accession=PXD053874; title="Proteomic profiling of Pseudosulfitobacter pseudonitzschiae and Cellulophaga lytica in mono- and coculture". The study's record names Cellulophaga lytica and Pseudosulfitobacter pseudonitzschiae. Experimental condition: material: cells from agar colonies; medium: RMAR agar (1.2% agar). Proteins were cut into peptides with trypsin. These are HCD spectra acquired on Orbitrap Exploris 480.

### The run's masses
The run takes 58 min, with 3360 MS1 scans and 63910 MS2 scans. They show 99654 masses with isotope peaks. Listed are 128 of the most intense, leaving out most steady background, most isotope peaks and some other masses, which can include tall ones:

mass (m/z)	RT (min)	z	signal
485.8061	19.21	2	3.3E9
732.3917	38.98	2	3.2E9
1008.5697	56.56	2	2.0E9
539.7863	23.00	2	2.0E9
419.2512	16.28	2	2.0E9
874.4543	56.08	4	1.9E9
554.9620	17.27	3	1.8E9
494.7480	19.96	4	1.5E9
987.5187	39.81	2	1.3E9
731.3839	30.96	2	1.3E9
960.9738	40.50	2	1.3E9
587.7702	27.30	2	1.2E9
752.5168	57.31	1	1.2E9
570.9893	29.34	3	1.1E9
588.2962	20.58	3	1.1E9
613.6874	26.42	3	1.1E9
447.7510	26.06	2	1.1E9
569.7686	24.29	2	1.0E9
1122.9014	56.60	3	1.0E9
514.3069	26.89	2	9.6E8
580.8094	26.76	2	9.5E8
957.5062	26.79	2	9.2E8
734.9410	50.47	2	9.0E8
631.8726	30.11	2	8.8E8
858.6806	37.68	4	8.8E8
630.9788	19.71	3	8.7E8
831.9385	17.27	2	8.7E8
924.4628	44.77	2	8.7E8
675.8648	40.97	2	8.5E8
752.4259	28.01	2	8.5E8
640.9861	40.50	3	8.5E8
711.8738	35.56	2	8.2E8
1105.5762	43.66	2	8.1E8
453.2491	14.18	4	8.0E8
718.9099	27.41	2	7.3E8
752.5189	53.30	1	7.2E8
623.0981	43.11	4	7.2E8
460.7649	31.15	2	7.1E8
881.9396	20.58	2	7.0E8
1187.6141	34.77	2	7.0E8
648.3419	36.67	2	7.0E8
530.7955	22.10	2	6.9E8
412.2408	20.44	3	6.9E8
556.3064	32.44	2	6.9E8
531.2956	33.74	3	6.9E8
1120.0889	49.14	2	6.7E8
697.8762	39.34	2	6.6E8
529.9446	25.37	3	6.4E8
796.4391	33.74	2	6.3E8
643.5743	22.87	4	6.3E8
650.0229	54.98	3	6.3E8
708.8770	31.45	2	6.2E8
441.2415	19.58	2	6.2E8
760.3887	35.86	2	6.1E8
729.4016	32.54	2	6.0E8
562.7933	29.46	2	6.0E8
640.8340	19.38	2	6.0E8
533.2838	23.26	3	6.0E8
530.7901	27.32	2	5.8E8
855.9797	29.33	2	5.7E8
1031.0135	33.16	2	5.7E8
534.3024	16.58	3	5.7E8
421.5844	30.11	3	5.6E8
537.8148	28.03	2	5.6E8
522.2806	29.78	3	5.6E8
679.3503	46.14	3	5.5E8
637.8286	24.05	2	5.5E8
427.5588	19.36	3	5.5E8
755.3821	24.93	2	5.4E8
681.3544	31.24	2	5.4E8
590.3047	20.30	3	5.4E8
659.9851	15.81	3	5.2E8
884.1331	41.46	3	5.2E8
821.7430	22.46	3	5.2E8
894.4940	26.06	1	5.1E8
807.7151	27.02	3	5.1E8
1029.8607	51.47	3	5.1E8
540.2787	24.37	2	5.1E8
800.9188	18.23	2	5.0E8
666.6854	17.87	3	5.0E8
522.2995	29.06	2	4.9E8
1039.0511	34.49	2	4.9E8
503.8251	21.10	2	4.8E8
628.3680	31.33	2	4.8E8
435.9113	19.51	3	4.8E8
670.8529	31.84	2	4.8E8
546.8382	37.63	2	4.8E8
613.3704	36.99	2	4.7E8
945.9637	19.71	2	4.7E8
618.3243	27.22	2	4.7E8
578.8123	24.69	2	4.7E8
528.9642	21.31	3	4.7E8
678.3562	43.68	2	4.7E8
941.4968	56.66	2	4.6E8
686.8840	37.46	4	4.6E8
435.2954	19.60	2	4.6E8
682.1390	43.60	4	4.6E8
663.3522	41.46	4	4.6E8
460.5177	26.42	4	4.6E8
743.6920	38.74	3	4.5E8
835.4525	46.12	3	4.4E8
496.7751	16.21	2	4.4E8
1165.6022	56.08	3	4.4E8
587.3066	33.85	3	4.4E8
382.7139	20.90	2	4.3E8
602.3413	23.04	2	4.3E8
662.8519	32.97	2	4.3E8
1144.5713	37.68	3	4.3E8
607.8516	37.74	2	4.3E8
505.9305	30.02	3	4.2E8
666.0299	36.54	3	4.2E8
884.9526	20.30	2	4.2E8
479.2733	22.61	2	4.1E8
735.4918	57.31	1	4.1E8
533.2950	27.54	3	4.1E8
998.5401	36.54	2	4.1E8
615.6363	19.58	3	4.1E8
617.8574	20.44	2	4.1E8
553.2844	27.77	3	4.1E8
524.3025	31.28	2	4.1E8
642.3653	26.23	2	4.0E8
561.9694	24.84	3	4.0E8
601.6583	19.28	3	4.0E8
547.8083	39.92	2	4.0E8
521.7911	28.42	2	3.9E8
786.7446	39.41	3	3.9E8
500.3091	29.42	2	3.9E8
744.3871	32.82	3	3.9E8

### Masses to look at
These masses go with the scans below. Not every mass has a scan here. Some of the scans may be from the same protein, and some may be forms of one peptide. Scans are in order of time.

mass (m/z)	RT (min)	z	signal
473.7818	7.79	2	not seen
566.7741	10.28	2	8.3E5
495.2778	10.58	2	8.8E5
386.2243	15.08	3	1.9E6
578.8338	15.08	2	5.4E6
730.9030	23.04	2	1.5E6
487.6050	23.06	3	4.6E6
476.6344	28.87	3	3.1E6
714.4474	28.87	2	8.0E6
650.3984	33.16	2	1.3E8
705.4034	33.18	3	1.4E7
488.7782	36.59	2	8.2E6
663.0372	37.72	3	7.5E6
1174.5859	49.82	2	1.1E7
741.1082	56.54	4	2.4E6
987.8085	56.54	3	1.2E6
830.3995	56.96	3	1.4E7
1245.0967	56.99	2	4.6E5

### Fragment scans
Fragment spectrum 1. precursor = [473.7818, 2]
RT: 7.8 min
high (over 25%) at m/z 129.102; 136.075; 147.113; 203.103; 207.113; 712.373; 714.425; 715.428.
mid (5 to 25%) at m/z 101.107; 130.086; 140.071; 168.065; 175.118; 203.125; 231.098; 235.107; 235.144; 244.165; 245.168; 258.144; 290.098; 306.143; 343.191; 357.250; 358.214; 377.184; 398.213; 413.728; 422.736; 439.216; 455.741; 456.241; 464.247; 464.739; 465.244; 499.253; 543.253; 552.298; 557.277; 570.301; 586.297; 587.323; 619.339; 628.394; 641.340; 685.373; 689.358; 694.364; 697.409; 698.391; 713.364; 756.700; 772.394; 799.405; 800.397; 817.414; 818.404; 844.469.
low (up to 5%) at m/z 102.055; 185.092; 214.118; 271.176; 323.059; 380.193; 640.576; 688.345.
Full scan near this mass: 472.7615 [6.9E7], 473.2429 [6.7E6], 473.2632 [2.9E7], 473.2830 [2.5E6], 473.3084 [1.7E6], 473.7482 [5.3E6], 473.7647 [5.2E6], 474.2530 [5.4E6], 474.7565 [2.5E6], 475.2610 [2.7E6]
Assignments: nothing assigned
Call: unknown

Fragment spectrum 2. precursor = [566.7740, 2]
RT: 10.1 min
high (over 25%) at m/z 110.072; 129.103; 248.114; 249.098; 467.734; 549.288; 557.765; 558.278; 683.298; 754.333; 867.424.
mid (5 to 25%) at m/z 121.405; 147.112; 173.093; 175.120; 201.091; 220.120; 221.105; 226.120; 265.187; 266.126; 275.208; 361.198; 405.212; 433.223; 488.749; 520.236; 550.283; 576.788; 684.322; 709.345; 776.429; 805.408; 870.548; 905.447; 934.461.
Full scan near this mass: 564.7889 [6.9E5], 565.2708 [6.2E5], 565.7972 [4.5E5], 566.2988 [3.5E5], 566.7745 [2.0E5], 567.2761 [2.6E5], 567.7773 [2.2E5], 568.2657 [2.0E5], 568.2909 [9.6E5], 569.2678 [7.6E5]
Assignments:
- y1, 175.12
- y3, 405.21
- y4, 520.24
- y5, 683.30
- y6, 754.33
- y7, 867.42
- b2, 266.13
- b2-H2O, 248.11
- b2-NH3, 249.10
- b3-H2O, 361.20
- b4-NH3, 433.22
- prec-H2O++, 557.77
- immonium H, 110.07
Call: QHIAYDTER
Probability correct: 99%
Source protein: Alginate export domain-containing protein (Celly_2048, F0RDV9)

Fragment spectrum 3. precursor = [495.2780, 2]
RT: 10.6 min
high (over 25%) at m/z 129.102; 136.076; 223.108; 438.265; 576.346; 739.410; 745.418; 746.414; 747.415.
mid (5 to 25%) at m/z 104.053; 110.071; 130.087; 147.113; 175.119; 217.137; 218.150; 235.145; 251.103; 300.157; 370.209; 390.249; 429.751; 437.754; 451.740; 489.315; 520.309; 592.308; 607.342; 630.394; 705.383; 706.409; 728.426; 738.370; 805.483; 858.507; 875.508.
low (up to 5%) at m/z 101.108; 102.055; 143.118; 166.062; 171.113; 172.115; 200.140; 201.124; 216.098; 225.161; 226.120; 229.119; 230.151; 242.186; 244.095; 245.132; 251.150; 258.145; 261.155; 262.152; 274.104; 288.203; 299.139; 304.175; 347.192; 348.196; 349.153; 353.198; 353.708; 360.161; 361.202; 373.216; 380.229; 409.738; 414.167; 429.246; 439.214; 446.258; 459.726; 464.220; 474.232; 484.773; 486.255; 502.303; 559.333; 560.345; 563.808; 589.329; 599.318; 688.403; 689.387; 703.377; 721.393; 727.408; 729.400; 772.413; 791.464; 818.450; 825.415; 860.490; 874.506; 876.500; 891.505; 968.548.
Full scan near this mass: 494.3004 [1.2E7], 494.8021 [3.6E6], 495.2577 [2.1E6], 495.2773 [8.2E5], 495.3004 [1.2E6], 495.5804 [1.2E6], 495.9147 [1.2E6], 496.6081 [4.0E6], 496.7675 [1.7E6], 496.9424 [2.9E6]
Assignments:
- y1, 147.11
- y2, 218.15
- y5, 502.30
- y6, 630.39
- y7, 745.42
- y7++, 373.22
- y8, 858.51
- y8++, 429.75
- b2, 245.13
- b3, 360.16
- b7, 772.41
- y1-H2O, 129.10
- y1-NH3, 130.09
- y2-H2O, 200.14
- y2-NH3, 201.12
- y7-H2O, 727.41
- b8-H2O, 825.42
- a2, 217.14
- immonium K, 101.11
- immonium M, 104.05
Call: MLDKNGIAK
Probability correct: 99%
Source protein: 3-oxoacid CoA-transferase, B subunit (Celly_1410, F0RHX3)
Likely also present: SYYSVSKR (2+, m/z 495.26): y1 175.12, b2 251.10, y3 390.25, b3 414.17, y4 489.32, y5 576.35, y6 739.41

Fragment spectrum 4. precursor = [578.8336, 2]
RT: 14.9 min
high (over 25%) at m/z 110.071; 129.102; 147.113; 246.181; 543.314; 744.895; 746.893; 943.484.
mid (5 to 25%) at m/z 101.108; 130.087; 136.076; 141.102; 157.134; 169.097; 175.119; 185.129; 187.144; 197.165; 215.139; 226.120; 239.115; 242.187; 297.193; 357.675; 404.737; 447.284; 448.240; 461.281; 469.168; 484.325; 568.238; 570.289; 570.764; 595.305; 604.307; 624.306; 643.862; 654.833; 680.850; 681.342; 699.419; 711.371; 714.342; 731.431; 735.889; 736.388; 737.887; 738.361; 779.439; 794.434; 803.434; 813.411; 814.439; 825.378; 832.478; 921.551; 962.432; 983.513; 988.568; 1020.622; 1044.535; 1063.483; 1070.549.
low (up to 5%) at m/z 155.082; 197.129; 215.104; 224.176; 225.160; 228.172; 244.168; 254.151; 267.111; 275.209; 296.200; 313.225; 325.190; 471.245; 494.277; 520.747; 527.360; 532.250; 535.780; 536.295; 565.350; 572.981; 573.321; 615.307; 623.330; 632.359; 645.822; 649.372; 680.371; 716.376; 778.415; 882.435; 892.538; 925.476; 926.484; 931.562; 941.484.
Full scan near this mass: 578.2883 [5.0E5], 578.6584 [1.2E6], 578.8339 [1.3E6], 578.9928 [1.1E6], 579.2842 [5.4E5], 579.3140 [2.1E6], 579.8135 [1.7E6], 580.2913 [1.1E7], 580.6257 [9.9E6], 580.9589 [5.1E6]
Assignments:
- y1, 147.11
- y2, 275.21
- y5, 632.36
- y6, 731.43
- y7, 832.48
- y9, 988.57
- y10++, 543.31
- b2, 169.10
- b3, 226.12
- b4, 325.19
- y1-H2O, 129.10
- y1-NH3, 130.09
- a2, 141.10
- a4, 297.19
- immonium K, 101.11
Call: APGVTVDEIKK
Probability correct: 99%
Source protein: 3-oxoacid CoA-transferase, B subunit (Celly_1410, F0RHX3)
Likely also present: KLALTHSGLVHESDVK (3+, m/z 578.66): b2 242.19, y2 246.18, b3 313.23, y4 448.24, y6 714.34, y7 813.41, b9 921.55, y9 983.51, b10 1020.62, y10 1070.55

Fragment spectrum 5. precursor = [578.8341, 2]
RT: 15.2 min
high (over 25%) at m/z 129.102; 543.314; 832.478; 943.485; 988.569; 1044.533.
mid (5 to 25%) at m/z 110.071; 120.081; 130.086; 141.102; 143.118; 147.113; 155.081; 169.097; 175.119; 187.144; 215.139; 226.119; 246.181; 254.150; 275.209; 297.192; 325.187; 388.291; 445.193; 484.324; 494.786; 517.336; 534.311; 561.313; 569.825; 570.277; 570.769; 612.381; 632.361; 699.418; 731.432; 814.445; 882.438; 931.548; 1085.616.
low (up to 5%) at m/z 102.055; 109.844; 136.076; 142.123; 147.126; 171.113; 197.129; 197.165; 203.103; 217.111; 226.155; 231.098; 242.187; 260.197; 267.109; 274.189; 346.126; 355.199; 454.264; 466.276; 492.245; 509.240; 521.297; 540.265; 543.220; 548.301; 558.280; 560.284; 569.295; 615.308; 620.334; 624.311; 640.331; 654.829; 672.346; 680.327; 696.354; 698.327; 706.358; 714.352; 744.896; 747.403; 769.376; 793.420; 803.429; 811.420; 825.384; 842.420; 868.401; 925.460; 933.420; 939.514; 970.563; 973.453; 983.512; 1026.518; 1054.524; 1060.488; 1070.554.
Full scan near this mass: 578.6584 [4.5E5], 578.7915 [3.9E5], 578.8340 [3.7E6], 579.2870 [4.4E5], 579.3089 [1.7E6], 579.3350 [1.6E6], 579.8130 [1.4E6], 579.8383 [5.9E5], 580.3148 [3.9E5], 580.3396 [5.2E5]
The same precursor as scan 4 and at about the same time. Shared peaks include that scan's b4, y1, y2, y5, y6, y7, y9 and y10++.
Assignments:
- y1, 147.11
- y2, 275.21
- y3, 388.29
- y4, 517.34
- y5, 632.36
- y6, 731.43
- y7, 832.48
- y8, 931.55
- y8++, 466.28
- y9, 988.57
- y9++, 494.79
- y10, 1085.62
- y10++, 543.31
- b2, 169.10
- b3, 226.12
- b4, 325.19
- b7, 640.33
- b8, 769.38
- y1-H2O, 129.10
- y1-NH3, 130.09
- y9-H2O, 970.56
- y10-H2O++, 534.31
- a2, 141.10
- a4, 297.19
- prec-H2O++, 569.83
- internal PG, 155.08
- internal IK, 242.19
- internal PGV, 254.15
- internal PGVT, 355.20
- internal TVDE, 445.19
- internal PGVTV, 454.26
- internal PGVTVD, 569.30
- immonium E, 102.06
Call: APGVTVDEIKK
Probability correct: 99%
Source protein: 3-oxoacid CoA-transferase, B subunit (Celly_1410, F0RHX3)
Likely also present: ITEDSQPIVR (2+, m/z 579.31): y1 175.12, b2 215.14, y2 274.19, y4 484.32, y5 612.38, y6 699.42, y7 814.45, y8 943.49, y9 1044.53

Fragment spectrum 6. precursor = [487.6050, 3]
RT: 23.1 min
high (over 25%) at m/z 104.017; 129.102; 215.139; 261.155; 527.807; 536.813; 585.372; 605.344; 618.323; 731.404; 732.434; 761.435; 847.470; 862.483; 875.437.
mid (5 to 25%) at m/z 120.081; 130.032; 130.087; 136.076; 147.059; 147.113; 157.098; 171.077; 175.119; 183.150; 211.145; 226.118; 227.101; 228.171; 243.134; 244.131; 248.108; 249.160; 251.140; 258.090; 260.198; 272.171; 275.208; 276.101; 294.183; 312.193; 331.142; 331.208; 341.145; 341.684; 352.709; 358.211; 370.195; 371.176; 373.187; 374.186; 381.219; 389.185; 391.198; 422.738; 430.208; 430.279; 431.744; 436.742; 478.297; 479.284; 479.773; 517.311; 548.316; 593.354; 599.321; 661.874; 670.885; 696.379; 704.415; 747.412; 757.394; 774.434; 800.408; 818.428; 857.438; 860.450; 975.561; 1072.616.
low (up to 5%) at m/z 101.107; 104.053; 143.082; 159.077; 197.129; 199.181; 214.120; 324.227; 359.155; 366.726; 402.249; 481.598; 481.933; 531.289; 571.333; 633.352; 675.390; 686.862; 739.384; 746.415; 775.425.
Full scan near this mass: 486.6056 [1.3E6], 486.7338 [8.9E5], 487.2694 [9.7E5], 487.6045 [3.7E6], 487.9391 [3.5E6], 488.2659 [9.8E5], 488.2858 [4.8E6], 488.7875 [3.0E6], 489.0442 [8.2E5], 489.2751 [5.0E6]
Assignments:
- y1, 147.11
- y2, 275.21
- y4, 548.32
- y5, 605.34
- y6, 704.42
- y6++, 352.71
- y7, 761.44
- y7++, 381.22
- y8, 862.48
- y8++, 431.74
- y9, 975.56
- y10, 1072.62
- y10++, 536.81
- y10+++, 358.21
- y11++, 593.35
- b2, 276.10
- b3, 389.19
- b5, 599.32
- b7, 757.39
- y1-H2O, 129.10
- y1-NH3, 130.09
- y4-NH3, 531.29
- y8-H2O++, 422.74
- y9-H2O++, 479.28
- y9-NH3++, 479.77
- y10-H2O++, 527.81
- b2-H2O, 258.09
- b3-H2O, 371.18
- b7-H2O, 739.38
- a1, 147.06
- a2, 248.11
- prec-H2O+++, 481.60
- prec-NH3+++, 481.93
- internal GVG, 214.12
- internal TLP-H2O, 294.18
- internal TLP, 312.19
- internal LPL, 324.23
- internal VGC[+71.0371], 331.14
- immonium K, 101.11
Call: C[+71.0371]TLPLTGVGC[+71.0371]VKK
Probability correct: 90%
Source protein: 3-oxoacid CoA-transferase, B subunit (Celly_1410, F0RHX3)

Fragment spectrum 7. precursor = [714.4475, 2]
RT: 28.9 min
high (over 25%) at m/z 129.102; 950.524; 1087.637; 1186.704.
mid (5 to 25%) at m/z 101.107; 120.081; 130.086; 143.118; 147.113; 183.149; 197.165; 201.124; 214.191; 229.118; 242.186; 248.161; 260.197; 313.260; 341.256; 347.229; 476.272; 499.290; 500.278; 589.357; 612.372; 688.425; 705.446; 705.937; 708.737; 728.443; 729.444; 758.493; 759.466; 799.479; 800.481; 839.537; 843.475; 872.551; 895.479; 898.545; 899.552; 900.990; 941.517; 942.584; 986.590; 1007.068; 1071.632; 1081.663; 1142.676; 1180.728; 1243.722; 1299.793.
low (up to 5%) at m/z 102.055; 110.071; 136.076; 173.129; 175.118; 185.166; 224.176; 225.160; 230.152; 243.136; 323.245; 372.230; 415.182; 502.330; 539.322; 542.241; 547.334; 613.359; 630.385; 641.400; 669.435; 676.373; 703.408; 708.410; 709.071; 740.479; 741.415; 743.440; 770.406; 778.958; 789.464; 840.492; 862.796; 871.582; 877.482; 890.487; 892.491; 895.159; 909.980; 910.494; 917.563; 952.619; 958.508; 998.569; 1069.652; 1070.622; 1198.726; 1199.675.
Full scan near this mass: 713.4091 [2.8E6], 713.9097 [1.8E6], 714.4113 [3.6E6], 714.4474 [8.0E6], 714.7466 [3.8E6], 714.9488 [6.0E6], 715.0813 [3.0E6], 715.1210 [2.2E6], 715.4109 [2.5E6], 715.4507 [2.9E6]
Assignments:
- y1, 147.11
- y2, 248.16
- y3, 347.23
- y4, 476.27
- y5, 589.36
- y6, 688.43
- y7, 759.47
- y8, 872.55
- y9, 986.59
- y10, 1087.64
- y11, 1186.70
- y12, 1299.79
- b2, 242.19
- b3, 341.26
- b6, 669.44
- b8, 839.54
- b9, 952.62
- b10, 1081.66
- b11, 1180.73
- b12++, 641.40
- y1-H2O, 129.10
- y1-NH3, 130.09
- y2-H2O, 230.15
- y10-NH3, 1070.62
- b2-H2O, 224.18
- b2-NH3, 225.16
- b3-H2O, 323.25
- b5-NH3, 539.32
- a1, 101.11
- a2, 214.19
- a3, 313.26
- prec-H2O++, 705.45
- prec-NH3++, 705.94
- immonium E, 102.06
Call: KIVTNLAVLEVTK
Probability correct: 99%
Source protein: 3-oxoacid CoA-transferase, B subunit (Celly_1410, F0RHX3)

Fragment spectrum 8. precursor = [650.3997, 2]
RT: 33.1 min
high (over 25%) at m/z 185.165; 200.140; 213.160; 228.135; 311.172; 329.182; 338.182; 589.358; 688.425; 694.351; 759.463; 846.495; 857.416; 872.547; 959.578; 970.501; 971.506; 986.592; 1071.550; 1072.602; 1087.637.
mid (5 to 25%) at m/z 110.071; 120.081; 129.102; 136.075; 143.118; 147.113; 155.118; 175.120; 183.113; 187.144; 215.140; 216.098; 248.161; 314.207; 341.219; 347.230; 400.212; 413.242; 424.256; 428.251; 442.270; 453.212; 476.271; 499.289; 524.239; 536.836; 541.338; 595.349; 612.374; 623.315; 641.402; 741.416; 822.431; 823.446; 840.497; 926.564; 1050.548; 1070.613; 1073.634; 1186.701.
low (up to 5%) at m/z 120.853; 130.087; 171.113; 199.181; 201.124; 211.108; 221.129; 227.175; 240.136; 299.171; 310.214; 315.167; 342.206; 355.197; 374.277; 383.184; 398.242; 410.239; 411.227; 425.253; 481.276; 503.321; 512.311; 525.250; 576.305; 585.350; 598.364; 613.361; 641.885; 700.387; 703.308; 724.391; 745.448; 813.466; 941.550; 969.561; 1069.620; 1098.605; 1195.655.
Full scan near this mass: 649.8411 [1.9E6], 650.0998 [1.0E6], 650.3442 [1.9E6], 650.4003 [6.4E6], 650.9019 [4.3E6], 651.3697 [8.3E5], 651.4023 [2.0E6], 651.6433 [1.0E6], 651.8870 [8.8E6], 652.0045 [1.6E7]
Compared with scan 7, the neutral mass is about 128.10 Da lighter. Shared peaks include scan 7's y4, y5, y6, y7, y8, y9, y10 and y11. Moved by the same mass: scan 7's b3 to 213.16 (b2 here), b6 to 541.34 (b5 here).
Assignments:
- y1, 147.11
- y2, 248.16
- y3, 347.23
- y4, 476.27
- y5, 589.36
- y6, 688.43
- y7, 759.46
- y8, 872.55
- y9, 986.59
- y10, 1087.64
- y11, 1186.70
- b2, 213.16
- b3, 314.21
- b4, 428.25
- b5, 541.34
- b6, 612.37
- y1-H2O, 129.10
- y1-NH3, 130.09
- y9-NH3, 969.56
- y10-H2O, 1069.62
- y10-NH3, 1070.61
- b4-H2O, 410.24
- b4-NH3, 411.23
- b6-NH3, 595.35
- a2, 185.17
- prec-NH3++, 641.89
- internal NLA, 299.17
- internal TNL-H2O, 311.17
- internal VTN, 315.17
- internal TNL, 329.18
- internal NLAV, 398.24
- internal AVLE, 413.24
Call: IVTNLAVLEVTK
Probability correct: 99%
Source protein: 3-oxoacid CoA-transferase, B subunit (Celly_1410, F0RHX3)

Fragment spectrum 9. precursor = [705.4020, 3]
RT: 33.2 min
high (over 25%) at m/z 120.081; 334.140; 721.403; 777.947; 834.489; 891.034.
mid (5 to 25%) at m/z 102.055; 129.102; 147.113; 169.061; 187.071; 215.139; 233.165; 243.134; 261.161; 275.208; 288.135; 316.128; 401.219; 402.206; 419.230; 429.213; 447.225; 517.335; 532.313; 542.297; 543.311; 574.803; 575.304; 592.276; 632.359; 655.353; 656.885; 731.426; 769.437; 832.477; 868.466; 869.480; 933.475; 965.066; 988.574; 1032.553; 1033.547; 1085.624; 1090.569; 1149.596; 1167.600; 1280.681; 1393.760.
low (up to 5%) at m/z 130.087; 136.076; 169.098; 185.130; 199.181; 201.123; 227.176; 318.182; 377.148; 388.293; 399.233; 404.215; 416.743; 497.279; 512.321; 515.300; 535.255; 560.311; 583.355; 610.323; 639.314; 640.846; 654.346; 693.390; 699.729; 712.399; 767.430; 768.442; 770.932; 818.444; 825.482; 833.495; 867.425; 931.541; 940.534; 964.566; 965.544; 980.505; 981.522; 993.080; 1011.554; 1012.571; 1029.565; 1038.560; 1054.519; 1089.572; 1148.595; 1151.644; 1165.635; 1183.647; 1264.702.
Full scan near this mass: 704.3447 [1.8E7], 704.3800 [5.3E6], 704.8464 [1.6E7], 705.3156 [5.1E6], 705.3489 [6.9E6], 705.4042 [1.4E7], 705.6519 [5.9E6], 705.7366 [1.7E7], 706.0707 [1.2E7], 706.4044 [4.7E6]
Relative to scan 5, the neutral mass is about 957.53 Da heavier. Shared peaks include scan 5's y4, y5, y6, y7, y8, y9, y10 and y10++. Moved by the same mass: that scan's b3 to 1183.65 (b11 here).
Assignments:
- y1, 147.11
- y2, 275.21
- y3, 388.29
- y4, 517.34
- y5, 632.36
- y6, 731.43
- y7, 832.48
- y7++, 416.74
- y8, 931.54
- y9, 988.57
- y10, 1085.62
- y10++, 543.31
- y12++, 656.89
- y13++, 721.40
- y14++, 777.95
- y15++, 834.49
- y16++, 891.03
- y17++, 964.57
- y18++, 993.08
- b2, 187.07
- b3, 334.14
- b4, 447.23
- b5, 560.31
- b9, 1029.57
- b11, 1183.65
- y1-H2O, 129.10
- y1-NH3, 130.09
- y13-H2O++, 712.40
- y14-NH3++, 769.44
- y15-H2O++, 825.48
- b2-H2O, 169.06
- b3-H2O, 316.13
- b4-H2O, 429.21
- b5-H2O, 542.30
- b8-H2O, 940.53
- b9-H2O, 1011.55
- b11-H2O, 1165.64
- b12-H2O, 1264.70
- a1, 102.06
- a4, 419.23
- a5, 532.31
- prec-NH3+++, 699.73
- internal AP, 169.10
- internal LL-CO, 199.18
- internal VT, 201.12
- internal LE-CO, 215.14
- internal LL, 227.18
- internal FL-CO, 233.17
- internal LE, 243.13
- internal FL, 261.16
- internal GFL, 318.18
- internal LER, 399.23
- internal LLER, 512.32
- immonium F, 120.08
- y17++ M+1, 965.07
Call: EGFLLLERAPGVTVDEIKK
Probability correct: 99%
Source protein: 3-oxoacid CoA-transferase, B subunit (Celly_1410, F0RHX3)

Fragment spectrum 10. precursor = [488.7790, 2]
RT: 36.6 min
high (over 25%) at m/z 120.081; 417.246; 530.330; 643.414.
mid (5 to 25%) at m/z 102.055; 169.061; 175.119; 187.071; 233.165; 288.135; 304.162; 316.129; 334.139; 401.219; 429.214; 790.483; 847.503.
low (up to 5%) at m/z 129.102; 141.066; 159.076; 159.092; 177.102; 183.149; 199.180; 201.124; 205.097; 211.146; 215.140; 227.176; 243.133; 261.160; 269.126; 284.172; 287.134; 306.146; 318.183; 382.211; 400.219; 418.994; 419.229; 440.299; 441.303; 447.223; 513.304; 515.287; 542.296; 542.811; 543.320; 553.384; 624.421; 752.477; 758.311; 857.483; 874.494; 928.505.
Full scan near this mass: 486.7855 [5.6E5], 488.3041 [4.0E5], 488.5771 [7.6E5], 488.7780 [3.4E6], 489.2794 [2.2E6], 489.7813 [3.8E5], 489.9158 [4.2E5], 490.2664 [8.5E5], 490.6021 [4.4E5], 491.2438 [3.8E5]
Against scan 9, this peptide measures about 1137.64 Da lighter. Shared peaks include that scan's b2, b3 and b4.
Assignments:
- y1, 175.12
- y2, 304.16
- y3, 417.25
- y4, 530.33
- y5, 643.41
- y6, 790.48
- y7, 847.50
- b2, 187.07
- b3, 334.14
- b4, 447.22
- y2-NH3, 287.13
- y3-NH3, 400.22
- y4-NH3, 513.30
- b2-H2O, 169.06
- b3-H2O, 316.13
- b4-H2O, 429.21
- b5-H2O, 542.30
- a1, 102.06
- a2, 159.08
- a3, 306.15
- a4, 419.23
- internal GF-CO, 177.10
- internal LL-CO, 199.18
- internal GF, 205.10
- internal LE-CO, 215.14
- internal LL, 227.18
- internal FL-CO, 233.17
- internal LE, 243.13
- internal FL, 261.16
- internal GFL, 318.18
- immonium F, 120.08
Call: EGFLLLER
Probability correct: 99%
Source protein: 3-oxoacid CoA-transferase, B subunit (Celly_1410, F0RHX3)

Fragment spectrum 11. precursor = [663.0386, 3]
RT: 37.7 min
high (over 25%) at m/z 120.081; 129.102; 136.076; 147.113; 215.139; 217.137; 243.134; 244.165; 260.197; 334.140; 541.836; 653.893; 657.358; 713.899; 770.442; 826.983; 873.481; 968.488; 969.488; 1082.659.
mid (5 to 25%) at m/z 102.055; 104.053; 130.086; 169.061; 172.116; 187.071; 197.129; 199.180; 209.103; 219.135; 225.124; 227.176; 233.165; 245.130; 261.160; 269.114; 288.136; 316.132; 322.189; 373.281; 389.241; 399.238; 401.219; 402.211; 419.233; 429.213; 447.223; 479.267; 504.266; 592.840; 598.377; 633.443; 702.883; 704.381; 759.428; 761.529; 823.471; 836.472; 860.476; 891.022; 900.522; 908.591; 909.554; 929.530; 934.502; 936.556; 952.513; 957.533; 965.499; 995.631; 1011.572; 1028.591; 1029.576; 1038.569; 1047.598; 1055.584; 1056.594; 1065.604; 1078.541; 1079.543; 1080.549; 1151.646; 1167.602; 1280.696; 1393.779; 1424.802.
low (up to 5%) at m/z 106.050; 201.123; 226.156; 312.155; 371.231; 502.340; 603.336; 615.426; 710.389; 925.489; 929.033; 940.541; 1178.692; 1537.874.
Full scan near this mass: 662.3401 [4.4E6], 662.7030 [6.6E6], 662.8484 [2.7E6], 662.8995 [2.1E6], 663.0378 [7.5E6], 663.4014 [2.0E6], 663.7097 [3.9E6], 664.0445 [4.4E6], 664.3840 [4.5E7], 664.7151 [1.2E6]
Assignments:
- y1, 147.11
- y2, 260.20
- y3, 389.24
- y4, 504.27
- y5, 603.34
- y6, 704.38
- y8, 860.48
- y9, 957.53
- y9++, 479.27
- y11++, 592.84
- y12++, 657.36
- y13++, 713.90
- y14++, 770.44
- y15++, 826.98
- y16++, 900.52
- y17++, 929.03
- b2, 187.07
- b3, 334.14
- b4, 447.22
- b9, 1029.58
- y1-H2O, 129.10
- y1-NH3, 130.09
- y3-H2O, 371.23
- b2-H2O, 169.06
- b3-H2O, 316.13
- b4-H2O, 429.21
- b9-H2O, 1011.57
- a1, 102.06
- a4, 419.23
- internal LL-CO, 199.18
- internal VT, 201.12
- internal LE-CO, 215.14
- internal LE-H2O, 225.12
- internal LL, 227.18
- internal FL-CO, 233.17
- internal LE, 243.13
- internal FL, 261.16
- internal LER, 399.24
- immonium F, 120.08
- y17++ M+1, 929.53
Call: EGFLLLERAPGVTVDEIK via the M+1 peak
Probability correct: 99%
Source protein: 3-oxoacid CoA-transferase, B subunit (Celly_1410, F0RHX3)

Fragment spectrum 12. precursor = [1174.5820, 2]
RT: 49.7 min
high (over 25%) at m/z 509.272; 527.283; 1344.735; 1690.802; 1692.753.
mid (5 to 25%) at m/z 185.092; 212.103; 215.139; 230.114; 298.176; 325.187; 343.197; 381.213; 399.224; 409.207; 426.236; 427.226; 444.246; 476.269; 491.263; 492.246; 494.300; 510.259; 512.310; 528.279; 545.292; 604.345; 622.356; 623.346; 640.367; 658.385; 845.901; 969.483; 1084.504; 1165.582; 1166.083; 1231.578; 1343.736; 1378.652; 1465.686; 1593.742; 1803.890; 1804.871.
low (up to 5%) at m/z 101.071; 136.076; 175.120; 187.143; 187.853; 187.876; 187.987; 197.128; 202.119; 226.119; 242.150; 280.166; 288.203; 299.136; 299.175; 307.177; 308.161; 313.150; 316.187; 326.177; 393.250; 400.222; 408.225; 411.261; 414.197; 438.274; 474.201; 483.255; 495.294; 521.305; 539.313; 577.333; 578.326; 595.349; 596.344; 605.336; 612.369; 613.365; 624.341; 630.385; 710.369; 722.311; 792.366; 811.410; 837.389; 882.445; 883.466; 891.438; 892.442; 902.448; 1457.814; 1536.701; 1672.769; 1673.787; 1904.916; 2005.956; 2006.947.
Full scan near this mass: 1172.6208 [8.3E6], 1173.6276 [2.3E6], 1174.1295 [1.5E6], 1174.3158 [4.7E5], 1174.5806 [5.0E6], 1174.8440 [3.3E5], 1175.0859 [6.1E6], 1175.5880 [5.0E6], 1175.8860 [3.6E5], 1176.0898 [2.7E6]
Assignments:
- y1, 175.12
- y2, 288.20
- y4, 476.27
- y6, 710.37
- y7, 811.41
- y8, 882.45
- y9, 969.48
- y10, 1084.50
- y11, 1231.58
- y12, 1378.65
- y13, 1465.69
- y14, 1536.70
- y15, 1593.74
- y16, 1690.80
- y16++, 845.90
- y17, 1803.89
- y17++, 902.45
- y18, 1904.92
- y19, 2005.96
- b2, 230.11
- b3, 343.20
- b4, 444.25
- b5, 545.29
- b6, 658.39
- y16-H2O, 1672.77
- y16-NH3, 1673.79
- y16-NH3++, 837.39
- b2-H2O, 212.10
- b3-H2O, 325.19
- b3-NH3, 326.18
- b4-H2O, 426.24
- b4-NH3, 427.23
- b5-H2O, 527.28
- b6-H2O, 640.37
- a1, 101.07
- a2, 202.12
- a6, 630.39
- prec-H2O++, 1165.58
- prec-NH3++, 1166.08
- internal TI-CO, 187.14
- internal TI-H2O, 197.13
- internal TI, 215.14
- internal PGA, 226.12
- internal TIT-H2O, 298.18
- internal PGAS, 313.15
- internal TIT, 316.19
- y19 M+1, 2006.95
Call: QTITTLPGASFFDSATSFGMIR
Probability correct: 99%
Source protein: 3-oxoacid CoA-transferase, B subunit (Celly_1410, F0RHX3)

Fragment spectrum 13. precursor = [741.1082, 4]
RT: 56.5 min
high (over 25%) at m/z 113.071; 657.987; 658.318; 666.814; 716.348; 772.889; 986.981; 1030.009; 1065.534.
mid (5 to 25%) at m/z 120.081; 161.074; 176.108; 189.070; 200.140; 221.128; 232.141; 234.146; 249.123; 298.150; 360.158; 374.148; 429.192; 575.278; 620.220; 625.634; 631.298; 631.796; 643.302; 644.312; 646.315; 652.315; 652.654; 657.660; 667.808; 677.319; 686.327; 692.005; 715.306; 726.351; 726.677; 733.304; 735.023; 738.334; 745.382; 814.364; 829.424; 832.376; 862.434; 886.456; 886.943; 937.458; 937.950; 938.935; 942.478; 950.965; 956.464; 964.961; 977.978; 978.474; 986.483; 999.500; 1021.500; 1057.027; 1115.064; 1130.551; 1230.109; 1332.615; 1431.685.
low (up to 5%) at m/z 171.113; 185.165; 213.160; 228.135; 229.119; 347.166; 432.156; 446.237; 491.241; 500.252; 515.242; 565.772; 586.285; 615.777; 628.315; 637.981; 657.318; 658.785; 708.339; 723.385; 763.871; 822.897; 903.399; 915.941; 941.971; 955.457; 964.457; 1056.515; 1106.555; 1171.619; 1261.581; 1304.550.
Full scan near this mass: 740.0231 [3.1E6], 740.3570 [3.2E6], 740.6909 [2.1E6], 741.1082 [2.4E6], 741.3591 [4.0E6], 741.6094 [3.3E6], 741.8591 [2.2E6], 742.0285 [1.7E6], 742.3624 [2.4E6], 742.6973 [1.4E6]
Assignments:
- y2, 234.15
- y5, 491.24
- y8, 862.43
- y9, 999.50
- y9++, 500.25
- y10, 1130.55
- y10++, 565.77
- y11, 1261.58
- y11++, 631.30
- y12, 1332.62
- y12++, 666.81
- y13, 1431.69
- y13++, 716.35
- y14++, 772.89
- y15++, 829.42
- y16++, 886.46
- y17++, 950.97
- y18++, 986.48
- y18+++, 657.99
- y19++, 1030.01
- y20++, 1065.53
- y21++, 1115.06
- y22++, 1171.62
- b2, 189.07
- b5, 374.15
- b7, 620.22
- b8, 733.30
- b9, 832.38
- b10, 903.40
- b14, 1304.55
- y14-H2O++, 763.87
- y17-H2O++, 941.97
- y17-NH3++, 942.48
- y18-NH3++, 977.98
- y19-NH3++, 1021.50
- y20-H2O++, 1056.52
- y20-NH3++, 1057.03
- y21-NH3++, 1106.56
- b9-H2O, 814.36
- a2, 161.07
- internal VA, 171.11
- internal LV-CO, 185.17
- internal NI-CO, 200.14
- internal LV, 213.16
- internal NI, 228.14
- internal DL, 229.12
- internal MDL, 360.16
- y11++ M+1, 631.80
- y18+++ M+1, 658.32
- y18-NH3++ M+1, 978.47
- y18++ M+1, 986.98
Call: GMGGAMDLVASAENIIVAMMHTNRAGESK
Probability correct: 99%
Source protein: 3-oxoacid CoA-transferase, B subunit (Celly_1410, F0RHX3)

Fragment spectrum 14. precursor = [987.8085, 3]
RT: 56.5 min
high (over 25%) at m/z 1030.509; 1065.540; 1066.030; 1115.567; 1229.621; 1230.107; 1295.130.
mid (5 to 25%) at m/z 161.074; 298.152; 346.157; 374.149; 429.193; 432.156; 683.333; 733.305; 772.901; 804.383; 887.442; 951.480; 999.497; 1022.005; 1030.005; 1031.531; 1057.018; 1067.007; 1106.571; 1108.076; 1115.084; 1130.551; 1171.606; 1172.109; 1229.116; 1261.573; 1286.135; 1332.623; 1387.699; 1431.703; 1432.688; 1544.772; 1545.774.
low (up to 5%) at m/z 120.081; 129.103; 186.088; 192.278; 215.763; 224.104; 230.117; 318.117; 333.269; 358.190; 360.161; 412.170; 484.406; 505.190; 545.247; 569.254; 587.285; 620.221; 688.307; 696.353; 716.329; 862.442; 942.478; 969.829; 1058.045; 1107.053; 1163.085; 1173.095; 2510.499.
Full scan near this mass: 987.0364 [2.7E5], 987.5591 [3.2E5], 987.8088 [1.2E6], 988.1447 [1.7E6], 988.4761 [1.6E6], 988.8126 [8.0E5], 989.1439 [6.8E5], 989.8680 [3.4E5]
The same neutral mass as scan 13, at another charge and at about the same time. The peaks in common include scan 13's y10, y11, y12, y13, y14++, y19++, y20++ and y22++.
Assignments:
- y8, 862.44
- y9, 999.50
- y10, 1130.55
- y11, 1261.57
- y12, 1332.62
- y13, 1431.70
- y14, 1544.77
- y14++, 772.90
- y19++, 1030.01
- y20++, 1065.54
- y22++, 1171.61
- y23++, 1229.12
- b5, 374.15
- b6, 505.19
- b7, 620.22
- b8, 733.31
- y1-H2O, 129.10
- y3-NH3, 346.16
- y20-NH3++, 1057.02
- y22-NH3++, 1163.09
- y24-NH3++, 1286.14
- a2, 161.07
- internal GGA, 186.09
- internal ASA, 230.12
- internal MDL, 360.16
- y22++ M+1, 1172.11
- y14 M+1, 1545.77
Call: GMGGAMDLVASAENIIVAMMHTNRAGESK
Probability correct: 90%
Source protein: 3-oxoacid CoA-transferase, B subunit (Celly_1410, F0RHX3)

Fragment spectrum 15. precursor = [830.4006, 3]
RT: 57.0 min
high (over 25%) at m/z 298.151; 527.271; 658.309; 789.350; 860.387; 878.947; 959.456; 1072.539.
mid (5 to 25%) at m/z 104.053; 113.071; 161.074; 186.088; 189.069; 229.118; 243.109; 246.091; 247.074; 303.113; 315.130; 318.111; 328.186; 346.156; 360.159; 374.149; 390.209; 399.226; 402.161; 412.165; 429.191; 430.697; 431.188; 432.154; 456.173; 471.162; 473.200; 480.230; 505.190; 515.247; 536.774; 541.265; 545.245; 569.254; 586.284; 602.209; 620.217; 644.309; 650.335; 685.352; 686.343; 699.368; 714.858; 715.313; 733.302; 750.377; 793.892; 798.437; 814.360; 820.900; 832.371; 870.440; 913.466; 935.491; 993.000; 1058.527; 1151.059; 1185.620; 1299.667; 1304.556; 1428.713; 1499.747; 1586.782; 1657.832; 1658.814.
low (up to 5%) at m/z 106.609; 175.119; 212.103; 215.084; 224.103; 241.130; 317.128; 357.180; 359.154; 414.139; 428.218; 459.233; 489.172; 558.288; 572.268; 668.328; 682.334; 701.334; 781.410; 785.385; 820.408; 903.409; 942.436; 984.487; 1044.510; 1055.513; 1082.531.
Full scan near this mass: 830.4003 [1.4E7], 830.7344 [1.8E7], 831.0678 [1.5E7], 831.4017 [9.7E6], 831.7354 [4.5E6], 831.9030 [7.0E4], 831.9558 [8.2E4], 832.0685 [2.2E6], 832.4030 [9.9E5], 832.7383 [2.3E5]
Against scan 14, this peptide measures about 472.22 Da lighter. Shared peaks include that scan's b5, b6, b7 and b8. Moved by the same mass: that scan's y8 to 390.21 (y3 here), y9 to 527.27 (y4 here), y11 to 789.35 (y6 here), y12 to 860.39 (y7 here), y14 to 1072.54 (y9 here).
Assignments:
- y1, 175.12
- y3, 390.21
- y4, 527.27
- y5, 658.31
- y6, 789.35
- y7, 860.39
- y7++, 430.70
- y8, 959.46
- y8++, 480.23
- y9, 1072.54
- y9++, 536.77
- y10, 1185.62
- y11, 1299.67
- y11++, 650.34
- y12, 1428.71
- y12++, 714.86
- y13, 1499.75
- y13++, 750.38
- y14, 1586.78
- y14++, 793.89
- y16++, 878.95
- y17++, 935.49
- y18++, 993.00
- y19++, 1058.53
- y22++, 1151.06
- b2, 189.07
- b3, 246.09
- b4, 303.11
- b5, 374.15
- b6, 505.19
- b7, 620.22
- b8, 733.30
- b9, 832.37
- b10, 903.41
- b14, 1304.56
- y8-NH3, 942.44
- y9-NH3, 1055.51
- y14-NH3++, 785.39
- y15-H2O++, 820.41
- y15-NH3++, 820.90
- y16-NH3++, 870.44
- y18-NH3++, 984.49
- b7-H2O, 602.21
- b9-H2O, 814.36
- a2, 161.07
- a5, 346.16
- internal GGA, 186.09
- internal DL, 229.12
- internal MD, 247.07
- internal AEN, 315.13
- internal MGGA, 317.13
- internal AMD, 318.11
- internal DLV, 328.19
- internal ENI, 357.18
- internal ASAE, 359.15
- internal MDL, 360.16
- internal DLVA, 399.23
- internal SAEN, 402.16
- internal AENI, 428.22
- immonium M, 104.05
Call: GMGGAMDLVASAENIIVAMMHTNR
Probability correct: 99%
Source protein: 3-oxoacid CoA-transferase, B subunit (Celly_1410, F0RHX3)

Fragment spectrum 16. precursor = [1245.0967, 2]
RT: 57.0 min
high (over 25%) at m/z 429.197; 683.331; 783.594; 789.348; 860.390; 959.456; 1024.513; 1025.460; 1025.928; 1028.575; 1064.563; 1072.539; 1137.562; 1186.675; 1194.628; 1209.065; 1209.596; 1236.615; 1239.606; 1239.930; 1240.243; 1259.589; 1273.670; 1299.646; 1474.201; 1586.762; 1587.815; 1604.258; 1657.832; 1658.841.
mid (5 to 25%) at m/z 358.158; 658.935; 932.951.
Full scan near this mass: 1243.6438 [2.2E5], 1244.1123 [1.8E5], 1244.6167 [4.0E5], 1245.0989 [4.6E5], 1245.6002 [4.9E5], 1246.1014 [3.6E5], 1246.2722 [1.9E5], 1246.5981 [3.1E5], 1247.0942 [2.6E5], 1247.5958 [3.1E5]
The same neutral mass as scan 15, in a different charge state and at about the same time. The peaks in common include scan 15's y6, y7, y8, y9, y11 and y14.
Assignments:
- y6, 789.35
- y7, 860.39
- y8, 959.46
- y9, 1072.54
- y11, 1299.65
- y14, 1586.76
- y15, 1657.83
- y15 M+1, 1658.84
Call: GMGGAMDLVASAENIIVAMMHTNR
Probability correct: 90%
Source protein: 3-oxoacid CoA-transferase, B subunit (Celly_1410, F0RHX3)

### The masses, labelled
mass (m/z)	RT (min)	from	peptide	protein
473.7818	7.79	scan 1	not assigned	-
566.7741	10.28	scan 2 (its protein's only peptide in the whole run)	QHIAYDTER	Alginate export domain-containing protein (F0RDV9) (rests on one peptide)
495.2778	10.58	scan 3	MLDKNGIAK	3-oxoacid CoA-transferase, B subunit (F0RHX3)
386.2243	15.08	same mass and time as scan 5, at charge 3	APGVTVDEIKK	3-oxoacid CoA-transferase, B subunit (F0RHX3)
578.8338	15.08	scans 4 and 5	APGVTVDEIKK	3-oxoacid CoA-transferase, B subunit (F0RHX3)
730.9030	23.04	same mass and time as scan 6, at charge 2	C[+71.0371]TLPLTGVGC[+71.0371]VKK	3-oxoacid CoA-transferase, B subunit (F0RHX3)
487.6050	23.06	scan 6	C[+71.0371]TLPLTGVGC[+71.0371]VKK	3-oxoacid CoA-transferase, B subunit (F0RHX3)
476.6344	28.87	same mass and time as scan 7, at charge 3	KIVTNLAVLEVTK	3-oxoacid CoA-transferase, B subunit (F0RHX3)
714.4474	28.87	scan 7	KIVTNLAVLEVTK	3-oxoacid CoA-transferase, B subunit (F0RHX3)
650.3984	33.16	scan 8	IVTNLAVLEVTK	3-oxoacid CoA-transferase, B subunit (F0RHX3)
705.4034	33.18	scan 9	EGFLLLERAPGVTVDEIKK	3-oxoacid CoA-transferase, B subunit (F0RHX3)
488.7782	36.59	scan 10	EGFLLLER	3-oxoacid CoA-transferase, B subunit (F0RHX3)
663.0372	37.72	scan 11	EGFLLLERAPGVTVDEIK via the M+1 peak	3-oxoacid CoA-transferase, B subunit (F0RHX3)
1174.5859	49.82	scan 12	QTITTLPGASFFDSATSFGMIR	3-oxoacid CoA-transferase, B subunit (F0RHX3)
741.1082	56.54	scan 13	GMGGAMDLVASAENIIVAMMHTNRAGESK	3-oxoacid CoA-transferase, B subunit (F0RHX3)
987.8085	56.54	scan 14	GMGGAMDLVASAENIIVAMMHTNRAGESK	3-oxoacid CoA-transferase, B subunit (F0RHX3)
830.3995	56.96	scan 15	GMGGAMDLVASAENIIVAMMHTNR	3-oxoacid CoA-transferase, B subunit (F0RHX3)
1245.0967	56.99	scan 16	GMGGAMDLVASAENIIVAMMHTNR	3-oxoacid CoA-transferase, B subunit (F0RHX3)

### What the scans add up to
- Scans 3, 4, 5, 6, 7, 8, 9, 10, 11, 12, 13, 14, 15 and 16: 11 peptides of 3-oxoacid CoA-transferase, B subunit (Celly_1410, F0RHX3). These scans cover residues 1-9, 71-92, 124-152 and 157-200 of its 217 residues.